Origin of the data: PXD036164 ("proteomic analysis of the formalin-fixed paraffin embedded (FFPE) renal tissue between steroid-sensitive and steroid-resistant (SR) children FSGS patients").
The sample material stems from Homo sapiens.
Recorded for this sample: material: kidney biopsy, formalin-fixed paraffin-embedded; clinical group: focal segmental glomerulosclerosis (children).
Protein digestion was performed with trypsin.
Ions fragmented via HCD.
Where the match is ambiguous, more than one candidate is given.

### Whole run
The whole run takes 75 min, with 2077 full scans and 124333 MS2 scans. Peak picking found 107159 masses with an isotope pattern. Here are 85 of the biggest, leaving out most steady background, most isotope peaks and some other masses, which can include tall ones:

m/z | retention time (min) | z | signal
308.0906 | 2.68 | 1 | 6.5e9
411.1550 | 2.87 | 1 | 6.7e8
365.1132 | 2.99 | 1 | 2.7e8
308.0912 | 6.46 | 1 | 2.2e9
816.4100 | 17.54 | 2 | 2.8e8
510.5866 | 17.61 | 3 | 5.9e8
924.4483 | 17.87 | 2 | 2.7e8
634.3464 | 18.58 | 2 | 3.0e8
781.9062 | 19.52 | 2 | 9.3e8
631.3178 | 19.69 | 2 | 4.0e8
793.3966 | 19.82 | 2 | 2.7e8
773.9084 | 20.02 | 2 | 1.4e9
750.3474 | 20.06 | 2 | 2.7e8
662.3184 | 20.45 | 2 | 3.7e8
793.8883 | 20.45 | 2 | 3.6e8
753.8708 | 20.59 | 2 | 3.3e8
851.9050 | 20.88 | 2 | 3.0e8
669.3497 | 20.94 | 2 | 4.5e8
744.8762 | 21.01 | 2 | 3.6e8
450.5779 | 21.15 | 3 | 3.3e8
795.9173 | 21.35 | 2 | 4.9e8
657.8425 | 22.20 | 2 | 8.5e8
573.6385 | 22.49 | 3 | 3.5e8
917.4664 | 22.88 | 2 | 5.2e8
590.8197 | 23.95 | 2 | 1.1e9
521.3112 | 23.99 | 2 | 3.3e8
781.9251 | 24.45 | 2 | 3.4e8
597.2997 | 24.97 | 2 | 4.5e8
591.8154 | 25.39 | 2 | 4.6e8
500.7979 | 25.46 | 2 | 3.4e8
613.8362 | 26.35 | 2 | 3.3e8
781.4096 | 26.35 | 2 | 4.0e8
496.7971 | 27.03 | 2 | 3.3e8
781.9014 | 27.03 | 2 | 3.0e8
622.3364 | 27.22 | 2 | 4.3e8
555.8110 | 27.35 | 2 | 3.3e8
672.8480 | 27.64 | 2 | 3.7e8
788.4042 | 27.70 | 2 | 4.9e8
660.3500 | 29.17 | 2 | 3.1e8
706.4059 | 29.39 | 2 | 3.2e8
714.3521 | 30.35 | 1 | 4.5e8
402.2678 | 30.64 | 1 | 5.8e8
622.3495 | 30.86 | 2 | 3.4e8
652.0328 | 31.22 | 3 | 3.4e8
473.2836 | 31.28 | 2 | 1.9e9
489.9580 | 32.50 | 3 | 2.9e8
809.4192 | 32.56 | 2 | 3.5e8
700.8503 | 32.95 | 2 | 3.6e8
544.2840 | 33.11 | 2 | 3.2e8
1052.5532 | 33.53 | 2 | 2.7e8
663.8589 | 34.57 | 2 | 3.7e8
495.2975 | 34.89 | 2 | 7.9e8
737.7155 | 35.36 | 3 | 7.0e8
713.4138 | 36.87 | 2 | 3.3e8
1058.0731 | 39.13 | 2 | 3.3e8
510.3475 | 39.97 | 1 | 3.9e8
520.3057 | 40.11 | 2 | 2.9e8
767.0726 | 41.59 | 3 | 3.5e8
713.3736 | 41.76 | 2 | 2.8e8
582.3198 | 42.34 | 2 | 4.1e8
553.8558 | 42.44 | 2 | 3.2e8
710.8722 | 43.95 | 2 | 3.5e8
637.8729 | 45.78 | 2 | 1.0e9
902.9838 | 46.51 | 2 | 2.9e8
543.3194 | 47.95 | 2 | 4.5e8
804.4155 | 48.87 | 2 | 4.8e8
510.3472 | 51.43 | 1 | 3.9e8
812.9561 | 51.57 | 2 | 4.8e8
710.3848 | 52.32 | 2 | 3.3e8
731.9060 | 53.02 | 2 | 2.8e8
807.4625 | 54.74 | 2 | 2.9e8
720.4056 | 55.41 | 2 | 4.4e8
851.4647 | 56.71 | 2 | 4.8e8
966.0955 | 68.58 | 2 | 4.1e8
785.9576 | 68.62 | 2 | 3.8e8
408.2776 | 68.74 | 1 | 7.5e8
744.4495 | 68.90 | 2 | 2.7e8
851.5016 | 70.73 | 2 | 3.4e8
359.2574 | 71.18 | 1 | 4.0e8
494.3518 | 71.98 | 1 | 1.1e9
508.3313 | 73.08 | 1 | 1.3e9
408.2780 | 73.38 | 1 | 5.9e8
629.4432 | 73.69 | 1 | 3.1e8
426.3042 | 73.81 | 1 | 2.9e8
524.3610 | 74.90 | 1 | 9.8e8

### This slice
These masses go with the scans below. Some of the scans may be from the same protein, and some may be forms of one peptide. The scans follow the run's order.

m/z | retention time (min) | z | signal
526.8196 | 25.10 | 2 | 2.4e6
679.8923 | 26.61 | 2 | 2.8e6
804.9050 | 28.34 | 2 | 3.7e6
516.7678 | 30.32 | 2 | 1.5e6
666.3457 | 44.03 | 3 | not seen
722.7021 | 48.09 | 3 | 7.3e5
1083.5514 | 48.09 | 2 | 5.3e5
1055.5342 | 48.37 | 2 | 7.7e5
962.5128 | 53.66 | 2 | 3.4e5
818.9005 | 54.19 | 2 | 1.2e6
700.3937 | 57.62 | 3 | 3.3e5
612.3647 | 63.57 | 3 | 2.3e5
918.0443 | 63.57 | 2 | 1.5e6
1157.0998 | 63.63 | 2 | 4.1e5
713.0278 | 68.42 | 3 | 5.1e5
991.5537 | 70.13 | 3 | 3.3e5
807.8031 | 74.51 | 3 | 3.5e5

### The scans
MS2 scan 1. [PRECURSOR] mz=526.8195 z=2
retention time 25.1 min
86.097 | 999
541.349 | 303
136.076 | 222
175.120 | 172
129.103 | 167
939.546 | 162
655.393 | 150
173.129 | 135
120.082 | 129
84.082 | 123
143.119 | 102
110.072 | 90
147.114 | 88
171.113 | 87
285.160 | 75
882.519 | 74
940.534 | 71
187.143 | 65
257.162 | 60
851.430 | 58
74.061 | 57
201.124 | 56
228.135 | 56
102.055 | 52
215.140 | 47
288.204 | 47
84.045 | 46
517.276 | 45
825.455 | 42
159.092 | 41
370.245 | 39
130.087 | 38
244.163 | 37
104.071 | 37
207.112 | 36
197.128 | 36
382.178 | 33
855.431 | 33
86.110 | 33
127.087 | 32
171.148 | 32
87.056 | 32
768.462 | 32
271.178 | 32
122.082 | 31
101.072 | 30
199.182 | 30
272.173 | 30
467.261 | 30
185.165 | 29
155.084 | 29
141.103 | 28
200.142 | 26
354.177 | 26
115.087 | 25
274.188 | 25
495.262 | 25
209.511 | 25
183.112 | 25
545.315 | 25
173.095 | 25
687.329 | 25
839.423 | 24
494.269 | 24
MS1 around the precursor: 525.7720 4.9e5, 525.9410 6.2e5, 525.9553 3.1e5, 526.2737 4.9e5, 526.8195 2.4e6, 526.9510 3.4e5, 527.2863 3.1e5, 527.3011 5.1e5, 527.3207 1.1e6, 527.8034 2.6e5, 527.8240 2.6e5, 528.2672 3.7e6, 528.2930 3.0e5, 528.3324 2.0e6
Putative IDs: {"LGGGLNPGLVR": "99%"}
Fragment matches: 86.097: immonium L/I | 541.349: y5 | 175.120: y1 | 939.546: y10 | 655.393: y6 | 143.119: a2 | 171.113: b2 | 285.160: b4 | 882.519: y9 | 257.162: y2-NH3 | 228.135: b3 | 370.245: y3-NH3 | 87.056: immonium N | 768.462: y7 | 271.178: y5²⁺ | 200.142: a3 | 274.188: y2 | 495.262: b6-NH3 | 494.269: b6-H2O

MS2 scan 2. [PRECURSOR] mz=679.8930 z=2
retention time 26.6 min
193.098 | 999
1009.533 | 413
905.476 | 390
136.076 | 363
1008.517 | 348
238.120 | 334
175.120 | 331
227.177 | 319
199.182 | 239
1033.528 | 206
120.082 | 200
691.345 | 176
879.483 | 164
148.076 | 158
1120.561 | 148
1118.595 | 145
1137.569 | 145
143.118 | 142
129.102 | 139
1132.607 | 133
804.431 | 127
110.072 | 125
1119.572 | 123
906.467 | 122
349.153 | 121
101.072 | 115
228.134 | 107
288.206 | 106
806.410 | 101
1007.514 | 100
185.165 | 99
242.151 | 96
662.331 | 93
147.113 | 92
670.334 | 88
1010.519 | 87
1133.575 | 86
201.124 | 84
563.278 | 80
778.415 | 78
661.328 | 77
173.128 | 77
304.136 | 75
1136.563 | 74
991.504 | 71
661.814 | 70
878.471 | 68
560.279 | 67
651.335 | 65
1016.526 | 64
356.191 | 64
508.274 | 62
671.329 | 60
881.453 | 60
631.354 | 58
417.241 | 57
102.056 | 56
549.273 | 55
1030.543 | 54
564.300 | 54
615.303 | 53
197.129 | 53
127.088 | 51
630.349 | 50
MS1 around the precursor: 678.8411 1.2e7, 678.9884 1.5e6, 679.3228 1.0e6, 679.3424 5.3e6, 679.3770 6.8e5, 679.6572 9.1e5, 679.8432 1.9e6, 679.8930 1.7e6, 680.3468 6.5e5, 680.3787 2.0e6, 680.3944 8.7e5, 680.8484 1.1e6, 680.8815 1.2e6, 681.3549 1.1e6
Putative IDs: {"LLVQTIQETTGR": "99%"}
Fragment matches: 905.476: y8 | 175.120: y1 | 227.177: b2 | 199.182: a2 | 1033.528: y9 | 691.345: y6 | 1132.607: y10 | 804.431: y7 | 101.072: immonium Q | 563.278: y5 | 1016.526: y9-NH3 | 508.274: y9-H2O²⁺ | 102.056: immonium E

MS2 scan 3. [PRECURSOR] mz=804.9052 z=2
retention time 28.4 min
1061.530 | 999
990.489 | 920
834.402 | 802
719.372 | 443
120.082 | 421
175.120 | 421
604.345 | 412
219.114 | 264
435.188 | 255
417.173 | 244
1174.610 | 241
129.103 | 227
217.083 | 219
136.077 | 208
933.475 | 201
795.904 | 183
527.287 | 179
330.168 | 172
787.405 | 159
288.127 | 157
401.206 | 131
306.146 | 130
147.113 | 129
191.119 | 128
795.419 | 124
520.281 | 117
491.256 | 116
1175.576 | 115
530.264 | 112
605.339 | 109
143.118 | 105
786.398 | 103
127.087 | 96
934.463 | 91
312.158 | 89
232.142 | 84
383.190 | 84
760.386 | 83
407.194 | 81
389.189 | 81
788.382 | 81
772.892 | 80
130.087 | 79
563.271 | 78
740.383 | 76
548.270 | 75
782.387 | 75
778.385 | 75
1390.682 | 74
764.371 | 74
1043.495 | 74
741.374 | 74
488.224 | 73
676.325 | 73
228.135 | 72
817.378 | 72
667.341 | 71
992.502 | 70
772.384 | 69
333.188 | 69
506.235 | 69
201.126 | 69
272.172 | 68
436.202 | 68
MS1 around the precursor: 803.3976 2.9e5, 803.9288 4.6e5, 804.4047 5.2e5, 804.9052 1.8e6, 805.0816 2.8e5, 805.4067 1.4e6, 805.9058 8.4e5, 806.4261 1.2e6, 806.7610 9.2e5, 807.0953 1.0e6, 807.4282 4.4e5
Putative IDs: {"FASEIAGVDDLGTTGR": "99%"}
Fragment matches: 1061.530: y11 | 990.489: y10 | 834.402: y8 | 719.372: y7 | 120.082: immonium F | 175.120: y1 | 604.345: y6 | 219.114: b2 | 435.188: b4 | 417.173: b4-H2O | 1174.610: y12 | 217.083: int SE | 933.475: y9 | 795.904: prec-H2O²⁺ | 330.168: int SEI | 401.206: int ASEI | 306.146: b3 | 191.119: a2 | 520.281: a5 | 491.256: y5 | 1175.576: b12 | 530.264: b5-H2O | 312.158: int SEI-H2O | 232.142: y2 | 407.194: a4 | 548.270: b5 | 1390.682: y14 | 676.325: b7 | 228.135: int AGV | 817.378: y8-NH3 | 333.188: y3

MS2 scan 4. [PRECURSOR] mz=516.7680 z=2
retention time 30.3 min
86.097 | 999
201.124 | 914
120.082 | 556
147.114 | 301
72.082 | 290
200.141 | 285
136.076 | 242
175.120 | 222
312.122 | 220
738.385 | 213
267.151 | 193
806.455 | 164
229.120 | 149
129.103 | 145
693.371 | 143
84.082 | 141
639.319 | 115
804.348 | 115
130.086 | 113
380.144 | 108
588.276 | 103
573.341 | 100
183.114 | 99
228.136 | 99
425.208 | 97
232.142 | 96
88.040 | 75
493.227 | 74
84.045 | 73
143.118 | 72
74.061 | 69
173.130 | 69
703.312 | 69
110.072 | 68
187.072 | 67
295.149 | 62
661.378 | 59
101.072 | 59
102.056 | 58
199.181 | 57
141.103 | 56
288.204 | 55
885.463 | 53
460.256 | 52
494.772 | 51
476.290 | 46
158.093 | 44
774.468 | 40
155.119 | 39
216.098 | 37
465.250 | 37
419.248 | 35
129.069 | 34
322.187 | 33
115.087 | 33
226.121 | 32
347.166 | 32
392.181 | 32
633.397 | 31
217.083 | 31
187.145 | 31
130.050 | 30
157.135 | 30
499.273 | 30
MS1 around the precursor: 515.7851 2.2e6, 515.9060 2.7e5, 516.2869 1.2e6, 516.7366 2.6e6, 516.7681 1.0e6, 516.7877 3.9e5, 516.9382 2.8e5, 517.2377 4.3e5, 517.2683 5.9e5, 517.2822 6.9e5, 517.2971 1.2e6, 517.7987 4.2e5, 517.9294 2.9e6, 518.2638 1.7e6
Putative IDs: {"FFVM[+31.9898]TSLR": "75%", "something else": "25%"}
Fragment matches: 86.097: immonium L/I | 120.082: immonium F | 72.082: immonium V | 175.120: y1 | 738.385: y6 | 267.151: a2 | 639.319: y5 | 74.061: immonium T | 295.149: b2 | 288.204: y2 | 885.463: y7 | 476.290: y4 | 158.093: y1-NH3

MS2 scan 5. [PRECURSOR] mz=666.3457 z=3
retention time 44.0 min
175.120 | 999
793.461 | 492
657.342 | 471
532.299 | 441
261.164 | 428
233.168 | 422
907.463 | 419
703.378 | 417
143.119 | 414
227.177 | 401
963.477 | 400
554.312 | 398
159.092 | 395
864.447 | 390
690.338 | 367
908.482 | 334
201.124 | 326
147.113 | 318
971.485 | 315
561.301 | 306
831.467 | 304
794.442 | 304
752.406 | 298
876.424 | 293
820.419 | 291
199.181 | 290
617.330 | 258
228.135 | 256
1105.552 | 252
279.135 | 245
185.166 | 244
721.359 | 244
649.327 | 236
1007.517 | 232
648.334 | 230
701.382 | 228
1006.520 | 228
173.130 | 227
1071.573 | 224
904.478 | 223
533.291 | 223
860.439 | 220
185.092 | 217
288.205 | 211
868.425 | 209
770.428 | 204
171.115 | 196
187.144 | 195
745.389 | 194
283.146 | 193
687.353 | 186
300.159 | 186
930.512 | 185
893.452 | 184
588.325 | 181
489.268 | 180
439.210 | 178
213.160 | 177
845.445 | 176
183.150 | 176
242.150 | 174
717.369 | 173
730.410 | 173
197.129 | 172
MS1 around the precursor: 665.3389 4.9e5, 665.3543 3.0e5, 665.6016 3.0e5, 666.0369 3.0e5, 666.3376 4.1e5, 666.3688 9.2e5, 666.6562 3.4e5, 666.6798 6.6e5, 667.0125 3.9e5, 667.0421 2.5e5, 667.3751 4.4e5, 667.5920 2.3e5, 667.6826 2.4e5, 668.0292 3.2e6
Putative IDs: {"NEK[+14.0157]GLLTYTSWEDALSR": "30%", "NE[+14.0157]KGLLTYTSWEDALSR": "10%", "something else": "60%"}
Fragment matches, taking the likeliest candidate: 175.120: y1 | 159.092: immonium W | 690.338: y6 | 561.301: y5 | 876.424: y7 | 721.359: y12²⁺ | 185.092: b3-NH3²⁺ | 868.425: b15²⁺ | 770.428: b7

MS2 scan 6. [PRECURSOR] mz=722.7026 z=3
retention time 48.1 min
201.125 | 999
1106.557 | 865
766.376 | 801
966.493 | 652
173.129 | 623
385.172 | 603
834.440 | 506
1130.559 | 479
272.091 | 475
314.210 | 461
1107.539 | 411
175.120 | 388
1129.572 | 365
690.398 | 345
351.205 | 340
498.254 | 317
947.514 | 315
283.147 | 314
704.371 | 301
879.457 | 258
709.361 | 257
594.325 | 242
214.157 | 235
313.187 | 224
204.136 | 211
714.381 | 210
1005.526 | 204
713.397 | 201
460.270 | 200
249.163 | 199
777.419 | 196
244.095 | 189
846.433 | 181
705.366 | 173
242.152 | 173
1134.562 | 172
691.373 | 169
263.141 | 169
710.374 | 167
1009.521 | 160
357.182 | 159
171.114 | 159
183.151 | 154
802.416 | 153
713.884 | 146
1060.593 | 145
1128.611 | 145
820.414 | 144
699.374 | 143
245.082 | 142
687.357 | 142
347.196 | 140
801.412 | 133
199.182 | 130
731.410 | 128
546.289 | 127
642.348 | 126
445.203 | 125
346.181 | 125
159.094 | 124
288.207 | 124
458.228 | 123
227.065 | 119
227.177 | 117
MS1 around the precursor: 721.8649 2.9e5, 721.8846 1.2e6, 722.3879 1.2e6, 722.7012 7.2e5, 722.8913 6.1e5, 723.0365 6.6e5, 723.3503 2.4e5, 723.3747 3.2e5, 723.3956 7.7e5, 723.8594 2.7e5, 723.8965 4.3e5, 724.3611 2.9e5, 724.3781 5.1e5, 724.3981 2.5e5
Putative IDs: {"[+57.0215]-ALSEIAGM[+15.9949]TLPYDTLDQVR": "40%", "something else": "60%"}
Fragment matches: 1106.557: y9 | 175.120: y1 | 214.157: a2 | 714.381: y6-NH3 | 713.397: y6-H2O | 846.433: y7 | 242.152: b2 | 699.374: b7 | 731.410: y6 | 642.348: b6 | 458.228: b4

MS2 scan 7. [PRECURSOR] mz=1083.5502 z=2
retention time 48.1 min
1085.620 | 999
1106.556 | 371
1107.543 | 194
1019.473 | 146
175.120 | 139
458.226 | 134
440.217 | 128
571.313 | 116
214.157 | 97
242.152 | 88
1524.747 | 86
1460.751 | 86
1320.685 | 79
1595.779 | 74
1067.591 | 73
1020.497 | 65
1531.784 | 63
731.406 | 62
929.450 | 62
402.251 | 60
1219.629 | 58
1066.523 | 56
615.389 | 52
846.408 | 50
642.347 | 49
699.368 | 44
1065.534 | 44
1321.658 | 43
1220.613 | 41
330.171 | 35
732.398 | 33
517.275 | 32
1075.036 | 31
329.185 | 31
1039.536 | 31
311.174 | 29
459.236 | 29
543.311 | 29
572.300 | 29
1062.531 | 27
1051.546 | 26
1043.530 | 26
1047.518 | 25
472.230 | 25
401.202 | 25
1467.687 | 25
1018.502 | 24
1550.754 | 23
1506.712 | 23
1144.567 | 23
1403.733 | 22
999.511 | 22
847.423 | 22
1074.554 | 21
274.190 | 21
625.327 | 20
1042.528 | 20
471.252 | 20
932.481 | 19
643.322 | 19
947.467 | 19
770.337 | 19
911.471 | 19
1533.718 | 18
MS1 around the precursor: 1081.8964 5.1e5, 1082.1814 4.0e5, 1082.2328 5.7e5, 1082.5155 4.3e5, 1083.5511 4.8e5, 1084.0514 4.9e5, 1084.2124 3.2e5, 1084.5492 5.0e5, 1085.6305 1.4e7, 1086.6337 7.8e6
Putative IDs: {"[+57.0215]-ALSEIAGM[+15.9949]TLPYDTLDQVR": "70%", "something else": "30%"}
Fragment matches: 1106.556: y9 | 175.120: y1 | 458.226: b4 | 440.217: b4-H2O | 571.313: b5 | 214.157: a2 | 242.152: b2 | 1524.747: y13 | 1460.751: y13-CH4SO | 1320.685: y11 | 1595.779: y14 | 1531.784: y14-CH4SO | 731.406: y6 | 929.450: b9-H2O | 402.251: y3 | 1219.629: y10 | 846.408: b8 | 642.347: b6 | 699.368: b7 | 517.275: y4 | 1075.036: prec-NH3²⁺ | 329.185: b3 | 311.174: b3-H2O | 1051.546: prec-CH4SO²⁺ | 401.202: int SEIA | 1506.712: y13-H2O | 1403.733: y12-CH4SO | 1074.554: prec-H2O²⁺ | 274.190: y2 | 1042.528: b10-H2O | 947.467: b9

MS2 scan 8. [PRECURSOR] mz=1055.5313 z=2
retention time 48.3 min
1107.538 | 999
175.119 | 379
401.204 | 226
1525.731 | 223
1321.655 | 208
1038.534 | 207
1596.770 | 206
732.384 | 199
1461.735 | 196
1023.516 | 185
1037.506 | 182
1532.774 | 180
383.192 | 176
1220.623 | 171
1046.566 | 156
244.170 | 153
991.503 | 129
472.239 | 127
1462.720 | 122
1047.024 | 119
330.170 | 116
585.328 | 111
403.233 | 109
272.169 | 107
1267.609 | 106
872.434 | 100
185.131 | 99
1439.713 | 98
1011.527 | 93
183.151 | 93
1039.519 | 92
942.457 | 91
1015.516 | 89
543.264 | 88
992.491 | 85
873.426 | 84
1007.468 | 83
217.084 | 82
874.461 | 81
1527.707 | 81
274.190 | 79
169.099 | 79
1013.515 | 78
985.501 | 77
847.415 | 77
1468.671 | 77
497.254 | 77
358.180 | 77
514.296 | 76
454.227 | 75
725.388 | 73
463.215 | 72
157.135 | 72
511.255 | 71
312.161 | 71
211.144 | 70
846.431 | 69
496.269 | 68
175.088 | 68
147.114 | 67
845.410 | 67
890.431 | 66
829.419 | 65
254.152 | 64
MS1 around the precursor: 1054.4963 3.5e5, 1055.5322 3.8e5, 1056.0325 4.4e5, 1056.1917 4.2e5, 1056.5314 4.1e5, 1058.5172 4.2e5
Putative IDs: {"ALSEIAGM[+15.9949]TLPYDTLDQ[+0.9840]VR": "99%"}
Fragment matches: 1107.538: y9 | 175.119: y1 | 401.204: b4 | 1525.731: y13 | 1321.655: y11 | 1596.770: y14 | 732.384: y6 | 1461.735: y13-CH4SO | 1532.774: y14-CH4SO | 383.192: b4-H2O | 1220.623: y10 | 244.170: a3 | 1047.024: prec-NH3²⁺ | 330.170: int LSE | 585.328: b6 | 403.233: y3 | 872.434: b9-H2O | 185.131: b2 | 183.151: int LP-CO | 992.491: y8-H2O | 217.084: int SE | 274.190: y2 | 985.501: b10-H2O | 847.415: y7 | 514.296: b5 | 725.388: b8-CH4SO | 157.135: a2 | 211.144: int LP | 846.431: y15-H2O²⁺ | 890.431: b9 | 829.419: y7-H2O | 254.152: b3-H2O

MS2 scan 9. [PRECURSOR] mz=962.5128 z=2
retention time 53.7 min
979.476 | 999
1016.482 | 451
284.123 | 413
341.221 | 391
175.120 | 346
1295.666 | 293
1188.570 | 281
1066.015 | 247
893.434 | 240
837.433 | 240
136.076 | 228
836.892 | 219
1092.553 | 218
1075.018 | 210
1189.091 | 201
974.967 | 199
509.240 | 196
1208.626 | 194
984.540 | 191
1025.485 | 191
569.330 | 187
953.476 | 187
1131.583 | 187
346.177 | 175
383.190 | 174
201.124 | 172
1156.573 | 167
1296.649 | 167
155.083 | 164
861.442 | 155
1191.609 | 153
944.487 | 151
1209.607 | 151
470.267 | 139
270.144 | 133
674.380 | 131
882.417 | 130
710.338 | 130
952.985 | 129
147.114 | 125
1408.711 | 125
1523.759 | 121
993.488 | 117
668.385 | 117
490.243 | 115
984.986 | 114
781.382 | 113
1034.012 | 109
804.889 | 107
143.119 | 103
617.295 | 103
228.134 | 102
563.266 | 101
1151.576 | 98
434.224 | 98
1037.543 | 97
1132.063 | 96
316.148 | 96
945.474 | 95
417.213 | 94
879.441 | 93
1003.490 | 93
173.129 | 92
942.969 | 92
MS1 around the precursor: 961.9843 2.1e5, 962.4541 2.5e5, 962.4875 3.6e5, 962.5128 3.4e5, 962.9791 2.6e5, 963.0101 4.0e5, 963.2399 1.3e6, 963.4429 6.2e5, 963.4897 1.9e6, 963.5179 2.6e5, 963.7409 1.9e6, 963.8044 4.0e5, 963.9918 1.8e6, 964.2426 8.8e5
Putative IDs: {"VTSLDLSGNSLYSGLLER": "90%"}
Fragment matches: 175.120: y1 | 1295.666: y12 | 837.433: y7 | 136.076: immonium Y | 1208.626: y11 | 569.330: y5-H2O | 201.124: b2 | 1191.609: y11-NH3 | 270.144: b3-H2O | 674.380: y6 | 1523.759: y14 | 1037.543: y9 | 316.148: int SLD | 173.129: a2

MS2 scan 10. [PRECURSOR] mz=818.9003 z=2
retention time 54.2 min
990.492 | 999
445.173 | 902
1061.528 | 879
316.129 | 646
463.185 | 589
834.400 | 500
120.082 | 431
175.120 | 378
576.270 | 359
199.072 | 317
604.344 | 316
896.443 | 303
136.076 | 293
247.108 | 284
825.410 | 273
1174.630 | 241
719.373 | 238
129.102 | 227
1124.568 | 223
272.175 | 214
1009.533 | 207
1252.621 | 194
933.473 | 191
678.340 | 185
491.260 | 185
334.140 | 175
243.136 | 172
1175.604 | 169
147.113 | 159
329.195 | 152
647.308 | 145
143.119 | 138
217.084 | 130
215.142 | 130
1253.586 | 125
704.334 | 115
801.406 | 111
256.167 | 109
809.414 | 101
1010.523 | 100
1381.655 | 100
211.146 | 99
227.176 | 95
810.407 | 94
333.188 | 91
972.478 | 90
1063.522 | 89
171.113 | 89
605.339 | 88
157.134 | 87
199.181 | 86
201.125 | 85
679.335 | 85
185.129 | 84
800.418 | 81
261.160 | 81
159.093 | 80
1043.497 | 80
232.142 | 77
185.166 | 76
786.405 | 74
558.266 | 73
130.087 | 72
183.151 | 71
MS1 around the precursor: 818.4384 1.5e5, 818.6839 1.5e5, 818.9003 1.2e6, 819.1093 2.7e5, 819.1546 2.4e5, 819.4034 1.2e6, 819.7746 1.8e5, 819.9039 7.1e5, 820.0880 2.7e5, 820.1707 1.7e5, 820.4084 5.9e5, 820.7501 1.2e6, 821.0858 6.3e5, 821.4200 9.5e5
Compared with scan 3, the neutral mass is about 27.99 Da heavier. Recurring here: scan 3's y3, y5, y6, y7, y8, y9, y10 and y11. Shifted by that mass: scan 3's b2 to 247.108, b3 to 334.140, b4 to 463.185, b5 to 576.270.
Putative IDs: {"[+27.9949]-FASEIAGVDDLGTTGR": "90%"}
Fragment matches: 990.492: y10 | 445.173: b4-H2O | 1061.528: y11 | 316.129: b3-H2O | 463.185: b4 | 834.400: y8 | 120.082: immonium F | 175.120: y1 | 576.270: b5 | 199.072: int SE-H2O | 604.344: y6 | 247.108: b2 | 719.373: y7 | 933.473: y9 | 491.260: y5 | 334.140: b3 | 243.136: int EI | 647.308: b6 | 143.119: int LG-CO | 217.084: int SE | 215.142: int EI-CO | 704.334: b7 | 333.188: y3 | 972.478: y10-H2O | 171.113: int LG | 157.134: int IA-CO | 185.129: int IA | 232.142: y2

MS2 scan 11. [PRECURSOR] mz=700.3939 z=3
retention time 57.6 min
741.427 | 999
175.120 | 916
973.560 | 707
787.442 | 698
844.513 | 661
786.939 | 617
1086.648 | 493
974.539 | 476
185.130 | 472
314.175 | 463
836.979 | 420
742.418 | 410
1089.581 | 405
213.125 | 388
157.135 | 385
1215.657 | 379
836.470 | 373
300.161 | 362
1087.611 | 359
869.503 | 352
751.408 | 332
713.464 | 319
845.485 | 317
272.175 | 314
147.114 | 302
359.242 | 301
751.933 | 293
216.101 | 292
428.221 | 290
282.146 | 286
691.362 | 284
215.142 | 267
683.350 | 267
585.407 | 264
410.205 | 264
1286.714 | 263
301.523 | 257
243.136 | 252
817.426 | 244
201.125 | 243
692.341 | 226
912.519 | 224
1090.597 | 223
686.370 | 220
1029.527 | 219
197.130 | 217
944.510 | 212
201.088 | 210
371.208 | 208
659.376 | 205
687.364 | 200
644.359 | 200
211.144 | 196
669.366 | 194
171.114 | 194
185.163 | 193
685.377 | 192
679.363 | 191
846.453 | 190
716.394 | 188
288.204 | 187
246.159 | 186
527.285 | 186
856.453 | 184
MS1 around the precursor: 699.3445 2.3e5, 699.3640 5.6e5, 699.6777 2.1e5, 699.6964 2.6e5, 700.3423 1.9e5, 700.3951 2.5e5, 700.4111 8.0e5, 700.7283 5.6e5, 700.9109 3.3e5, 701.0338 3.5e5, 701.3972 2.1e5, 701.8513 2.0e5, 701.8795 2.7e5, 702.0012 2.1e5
Putative IDs: {"[+27.9949]-IASQVAALDLGYKPGVEAIR": "85%", "something else": "15%"}
Fragment matches: 741.427: y7 | 175.120: y1 | 787.442: y15²⁺ 13C | 786.939: y15²⁺ | 185.130: a2 | 314.175: y6-NH3²⁺ | 836.979: y16²⁺ 13C | 742.418: y14-H2O²⁺ | 213.125: b2 | 836.470: y16²⁺ | 300.161: b3 | 869.503: y8 | 751.408: y14²⁺ | 359.242: y3 | 428.221: b4 | 282.146: b3-H2O | 410.205: b4-H2O | 669.366: b7 | 288.204: y2 | 527.285: b5

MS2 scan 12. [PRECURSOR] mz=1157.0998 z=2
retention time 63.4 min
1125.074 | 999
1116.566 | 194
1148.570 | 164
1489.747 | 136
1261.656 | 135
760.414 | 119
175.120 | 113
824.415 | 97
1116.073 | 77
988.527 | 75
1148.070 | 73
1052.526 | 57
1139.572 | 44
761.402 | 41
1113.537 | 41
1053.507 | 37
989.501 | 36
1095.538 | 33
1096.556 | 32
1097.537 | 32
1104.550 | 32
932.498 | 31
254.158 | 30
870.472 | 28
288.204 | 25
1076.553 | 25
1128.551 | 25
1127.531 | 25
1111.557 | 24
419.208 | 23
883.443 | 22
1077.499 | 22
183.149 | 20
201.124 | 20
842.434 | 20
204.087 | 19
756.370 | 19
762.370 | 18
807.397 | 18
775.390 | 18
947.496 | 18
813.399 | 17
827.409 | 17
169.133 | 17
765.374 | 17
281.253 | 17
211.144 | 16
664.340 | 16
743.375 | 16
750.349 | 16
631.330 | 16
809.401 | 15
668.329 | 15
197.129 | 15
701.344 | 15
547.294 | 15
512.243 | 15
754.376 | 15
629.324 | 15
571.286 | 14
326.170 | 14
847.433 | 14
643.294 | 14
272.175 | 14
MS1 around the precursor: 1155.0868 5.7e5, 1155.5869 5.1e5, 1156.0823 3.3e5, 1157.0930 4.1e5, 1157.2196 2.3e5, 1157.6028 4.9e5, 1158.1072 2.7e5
Putative IDs: {"RPVLFQEYLDIDQM[+15.9949]IFNR": "90%"}
Fragment matches: 1148.570: prec-NH3²⁺ | 1489.747: b12 | 1261.656: b10 | 175.120: y1 | 824.415: y6 | 1148.070: prec-H2O²⁺ | 1052.526: y8 | 254.158: b2 | 870.472: b7 | 419.208: y3-NH3 | 807.397: y6-NH3 | 631.330: b10²⁺ | 809.401: b13²⁺

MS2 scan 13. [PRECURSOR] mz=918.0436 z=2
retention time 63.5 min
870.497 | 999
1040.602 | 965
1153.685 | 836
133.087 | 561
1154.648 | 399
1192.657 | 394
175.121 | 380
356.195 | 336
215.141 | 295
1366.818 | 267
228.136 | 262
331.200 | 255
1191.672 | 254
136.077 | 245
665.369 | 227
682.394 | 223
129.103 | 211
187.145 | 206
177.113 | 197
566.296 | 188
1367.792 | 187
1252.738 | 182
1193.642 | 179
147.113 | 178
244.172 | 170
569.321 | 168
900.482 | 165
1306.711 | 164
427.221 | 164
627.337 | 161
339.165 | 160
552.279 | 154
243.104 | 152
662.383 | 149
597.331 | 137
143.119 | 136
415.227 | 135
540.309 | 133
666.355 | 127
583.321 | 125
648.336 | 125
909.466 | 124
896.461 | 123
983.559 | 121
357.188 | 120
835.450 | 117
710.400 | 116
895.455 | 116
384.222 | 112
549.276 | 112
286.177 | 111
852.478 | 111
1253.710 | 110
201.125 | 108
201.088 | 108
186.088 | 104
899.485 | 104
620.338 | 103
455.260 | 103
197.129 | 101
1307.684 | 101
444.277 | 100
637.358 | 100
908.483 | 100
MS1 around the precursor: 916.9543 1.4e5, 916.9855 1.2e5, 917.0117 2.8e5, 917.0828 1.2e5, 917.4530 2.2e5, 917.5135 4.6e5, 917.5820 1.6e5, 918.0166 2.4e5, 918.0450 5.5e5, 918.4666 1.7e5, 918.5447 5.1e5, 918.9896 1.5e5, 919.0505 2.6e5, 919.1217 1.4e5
Putative IDs: {"INAGLNVIGIPSEIISPK": "99%"}
Fragment matches: 870.497: y8 | 1040.602: y10 | 1153.685: y11 | 356.195: b4 | 1366.818: y13 | 228.136: b2 | 331.200: y3 | 665.369: b7-NH3 | 682.394: b7 | 129.103: y1-H2O | 566.296: b6-NH3 | 1252.738: y12 | 147.113: y1 | 427.221: int IPSE | 627.337: int PSEIIS | 339.165: b4-NH3 | 583.321: b6 | 983.559: y9 | 852.478: b9 | 201.125: int IS | 186.088: int NA | 444.277: y4

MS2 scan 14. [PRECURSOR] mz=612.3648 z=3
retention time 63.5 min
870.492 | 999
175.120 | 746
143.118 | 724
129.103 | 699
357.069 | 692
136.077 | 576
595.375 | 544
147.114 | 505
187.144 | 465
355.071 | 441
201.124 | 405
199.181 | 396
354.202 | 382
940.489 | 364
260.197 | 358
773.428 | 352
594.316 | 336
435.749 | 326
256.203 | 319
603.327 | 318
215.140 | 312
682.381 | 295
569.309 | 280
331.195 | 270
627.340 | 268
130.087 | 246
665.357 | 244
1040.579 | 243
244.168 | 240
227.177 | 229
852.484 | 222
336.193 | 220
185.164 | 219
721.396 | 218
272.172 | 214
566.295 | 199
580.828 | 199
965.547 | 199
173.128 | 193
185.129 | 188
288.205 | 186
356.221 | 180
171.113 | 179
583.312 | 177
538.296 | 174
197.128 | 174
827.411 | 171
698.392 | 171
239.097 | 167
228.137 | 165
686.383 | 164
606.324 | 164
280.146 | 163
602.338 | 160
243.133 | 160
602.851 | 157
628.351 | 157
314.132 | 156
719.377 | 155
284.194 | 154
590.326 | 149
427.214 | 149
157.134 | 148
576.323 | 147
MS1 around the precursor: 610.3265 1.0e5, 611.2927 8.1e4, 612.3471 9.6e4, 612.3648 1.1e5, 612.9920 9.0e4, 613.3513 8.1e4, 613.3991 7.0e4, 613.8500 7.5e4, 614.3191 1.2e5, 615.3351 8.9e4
Same neutral mass as scan 13, at another charge and at about the same time. Shared peaks include that scan's b2, b6, b7, b9, y1, y3, y8 and y10.
Putative IDs: {"INAGLNVIGIPSEIISPK": "99%"}
Fragment matches: 870.492: y8 | 129.103: y1-H2O | 147.114: y1 | 773.428: y7 | 435.749: y8²⁺ | 682.381: b7 | 331.195: y3 | 130.087: y1-NH3 | 665.357: b7-NH3 | 1040.579: y10 | 244.168: y2 | 852.484: b9 | 566.295: b6-NH3 | 965.547: y9-H2O | 583.312: b6 | 228.137: b2 | 314.132: int PSE | 284.194: int IGI | 427.214: int IPSE

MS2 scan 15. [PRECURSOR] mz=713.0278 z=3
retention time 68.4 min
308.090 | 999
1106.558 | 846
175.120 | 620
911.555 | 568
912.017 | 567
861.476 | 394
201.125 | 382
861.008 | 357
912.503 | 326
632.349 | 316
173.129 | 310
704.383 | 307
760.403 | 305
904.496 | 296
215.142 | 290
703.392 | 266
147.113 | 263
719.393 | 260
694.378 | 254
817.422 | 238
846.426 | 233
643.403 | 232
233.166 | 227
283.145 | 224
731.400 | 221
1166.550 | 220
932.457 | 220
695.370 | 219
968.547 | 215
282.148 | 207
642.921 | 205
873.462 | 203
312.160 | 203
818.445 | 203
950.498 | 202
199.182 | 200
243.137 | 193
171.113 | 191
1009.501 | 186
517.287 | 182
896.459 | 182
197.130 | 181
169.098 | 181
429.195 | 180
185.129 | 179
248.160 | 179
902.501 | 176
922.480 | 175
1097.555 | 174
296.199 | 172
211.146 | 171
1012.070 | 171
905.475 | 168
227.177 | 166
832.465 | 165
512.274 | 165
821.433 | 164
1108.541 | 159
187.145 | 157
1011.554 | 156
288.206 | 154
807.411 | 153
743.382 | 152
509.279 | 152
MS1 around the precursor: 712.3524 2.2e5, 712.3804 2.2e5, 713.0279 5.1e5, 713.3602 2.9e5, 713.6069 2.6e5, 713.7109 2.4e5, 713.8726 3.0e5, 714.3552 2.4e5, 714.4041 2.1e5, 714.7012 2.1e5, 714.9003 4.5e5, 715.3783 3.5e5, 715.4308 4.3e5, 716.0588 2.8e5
Putative IDs: {"[+27.9949]-ALSEIAGM[+15.9949]TLPYDTLDQVR": "25%", "ALS[+27.9949]EIAGM[+15.9949]TLPYDTLDQVR": "10%", "something else": "65%"}
Fragment matches, taking the likeliest candidate: 1106.558: y9 | 175.120: y1 | 846.426: y7 | 731.400: y6 | 282.148: b3-H2O | 1009.501: y8 | 429.195: b4 | 185.129: a2

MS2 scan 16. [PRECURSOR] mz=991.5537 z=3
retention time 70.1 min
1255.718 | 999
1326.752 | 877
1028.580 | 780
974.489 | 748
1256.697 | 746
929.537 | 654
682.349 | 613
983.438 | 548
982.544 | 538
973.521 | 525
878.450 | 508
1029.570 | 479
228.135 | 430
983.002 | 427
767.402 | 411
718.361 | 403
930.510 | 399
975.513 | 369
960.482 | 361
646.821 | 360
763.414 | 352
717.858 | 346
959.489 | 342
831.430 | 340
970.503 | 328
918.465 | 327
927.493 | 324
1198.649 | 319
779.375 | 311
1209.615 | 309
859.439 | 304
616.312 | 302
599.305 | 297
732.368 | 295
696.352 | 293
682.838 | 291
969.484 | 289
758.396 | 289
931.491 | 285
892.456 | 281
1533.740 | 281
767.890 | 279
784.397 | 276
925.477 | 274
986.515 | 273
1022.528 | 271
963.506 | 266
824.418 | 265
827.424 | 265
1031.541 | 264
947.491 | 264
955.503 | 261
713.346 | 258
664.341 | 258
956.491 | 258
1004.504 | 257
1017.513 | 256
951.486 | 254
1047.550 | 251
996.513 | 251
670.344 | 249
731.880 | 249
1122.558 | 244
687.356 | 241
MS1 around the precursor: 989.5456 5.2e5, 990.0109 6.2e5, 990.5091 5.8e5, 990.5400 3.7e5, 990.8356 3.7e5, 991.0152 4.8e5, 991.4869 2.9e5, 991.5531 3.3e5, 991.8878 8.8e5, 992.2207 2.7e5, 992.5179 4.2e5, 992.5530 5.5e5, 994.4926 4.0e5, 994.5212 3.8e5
Putative IDs: {"VAGM[+15.9949]LQSFQGK[+14.0157]DVAAIAGGLVDAEALVALK": "30%", "VAGM[+15.9949]LQSFQGKD[+14.0157]VAAIAGGLVDAEALVALK": "5%", "something else": "65%"}
Fragment matches, taking the likeliest candidate: 1255.718: y13 | 1326.752: y14 | 1028.580: y10 | 929.537: y9 | 228.135: b3 | 767.402: b15²⁺ | 646.821: b12²⁺ | 859.439: b17²⁺ | 616.312: b6 | 696.352: b13²⁺ | 758.396: b15-H2O²⁺ | 731.880: b14²⁺ | 687.356: b13-H2O²⁺

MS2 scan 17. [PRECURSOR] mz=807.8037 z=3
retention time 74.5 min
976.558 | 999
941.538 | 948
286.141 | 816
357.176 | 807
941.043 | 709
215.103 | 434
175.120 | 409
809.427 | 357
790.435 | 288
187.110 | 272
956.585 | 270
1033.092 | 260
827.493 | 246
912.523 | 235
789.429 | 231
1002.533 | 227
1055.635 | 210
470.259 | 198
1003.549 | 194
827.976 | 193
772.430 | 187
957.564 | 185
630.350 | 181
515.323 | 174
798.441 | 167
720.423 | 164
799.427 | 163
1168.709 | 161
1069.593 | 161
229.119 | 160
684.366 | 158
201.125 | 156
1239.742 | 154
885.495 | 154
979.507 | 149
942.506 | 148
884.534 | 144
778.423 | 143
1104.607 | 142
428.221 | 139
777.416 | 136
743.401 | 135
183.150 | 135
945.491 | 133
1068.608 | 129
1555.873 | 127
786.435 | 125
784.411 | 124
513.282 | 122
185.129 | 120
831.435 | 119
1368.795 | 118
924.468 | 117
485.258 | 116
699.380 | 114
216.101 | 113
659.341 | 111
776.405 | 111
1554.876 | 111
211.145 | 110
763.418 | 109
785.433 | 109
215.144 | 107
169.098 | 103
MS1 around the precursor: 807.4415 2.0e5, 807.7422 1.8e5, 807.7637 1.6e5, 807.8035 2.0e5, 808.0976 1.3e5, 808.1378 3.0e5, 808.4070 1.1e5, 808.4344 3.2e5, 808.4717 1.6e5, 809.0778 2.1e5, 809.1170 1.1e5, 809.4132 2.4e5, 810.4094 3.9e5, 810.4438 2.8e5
Putative IDs: {"DVAAIAGGLVDAEALVALK[+14.0157]DLLNR": "85%", "something else": "15%"}
Fragment matches: 976.558: y19²⁺ | 941.538: y18²⁺ 13C | 286.141: b3 | 357.176: b4 | 941.043: y18²⁺ | 215.103: b2 | 175.120: y1 | 187.110: a2 | 956.585: y8 | 1033.092: y20²⁺ | 827.493: y15²⁺ | 912.523: y17²⁺ | 470.259: b5 | 630.350: y5 | 515.323: y4 | 720.423: y13²⁺ | 229.119: int DL | 1068.608: y21²⁺ | 1555.873: y14 13C | 185.129: int AI | 1368.795: y12 | 1554.876: y14

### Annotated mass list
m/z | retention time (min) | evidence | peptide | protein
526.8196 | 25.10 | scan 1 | LGGGLNPGLVR | WDR81
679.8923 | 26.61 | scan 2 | LLVQTIQETTGR | WDR81
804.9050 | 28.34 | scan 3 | FASEIAGVDDLGTTGR | NDUFS1
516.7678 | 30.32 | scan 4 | FFVM[+31.9898]TSLR (uncertain) | SLC25A1, if the peptide is right
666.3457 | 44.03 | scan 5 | NEK[+14.0157]GLLTYTSWEDALSR (only a guess) | NDUFS1, if the peptide is right
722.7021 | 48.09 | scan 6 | [+57.0215]-ALSEIAGM[+15.9949]TLPYDTLDQVR (only a guess) | NDUFS1, if the peptide is right
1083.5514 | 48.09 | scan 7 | [+57.0215]-ALSEIAGM[+15.9949]TLPYDTLDQVR (uncertain) | NDUFS1, if the peptide is right
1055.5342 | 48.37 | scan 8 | ALSEIAGM[+15.9949]TLPYDTLDQ[+0.9840]VR | NDUFS1
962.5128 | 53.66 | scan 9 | VTSLDLSGNSLYSGLLER | LRRC32
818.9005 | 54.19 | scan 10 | [+27.9949]-FASEIAGVDDLGTTGR | NDUFS1
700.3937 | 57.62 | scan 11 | [+27.9949]-IASQVAALDLGYKPGVEAIR | NDUFS1
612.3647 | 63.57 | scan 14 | INAGLNVIGIPSEIISPK | PDPR
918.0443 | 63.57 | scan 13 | INAGLNVIGIPSEIISPK | PDPR
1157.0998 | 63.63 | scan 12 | RPVLFQEYLDIDQM[+15.9949]IFNR | AOC3
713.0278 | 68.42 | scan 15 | [+27.9949]-ALSEIAGM[+15.9949]TLPYDTLDQVR (only a guess) | NDUFS1, if the peptide is right
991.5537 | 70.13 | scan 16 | VAGM[+15.9949]LQSFQGK[+14.0157]DVAAIAGGLVDAEALVALK (only a guess) | NDUFS1, if the peptide is right
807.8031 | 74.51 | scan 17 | DVAAIAGGLVDAEALVALK[+14.0157]DLLNR | NDUFS1

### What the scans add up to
- Scans 1 and 2: 2 peptides of WD repeat-containing protein 81 (WDR81, Q562E7). These scans cover residues 608-619 and 1780-1790 of its 1941 residues.
- Scans 3, 8, 10, 11 and 17: 4 peptides of NADH-ubiquinone oxidoreductase 75 kDa subunit, mitochondrial (NDUFS1, P28331). These scans cover residues 185-200, 337-360, 519-538 and 625-643 of its 727 residues. Scans 5, 6, 7, 15 and 16 may belong here too.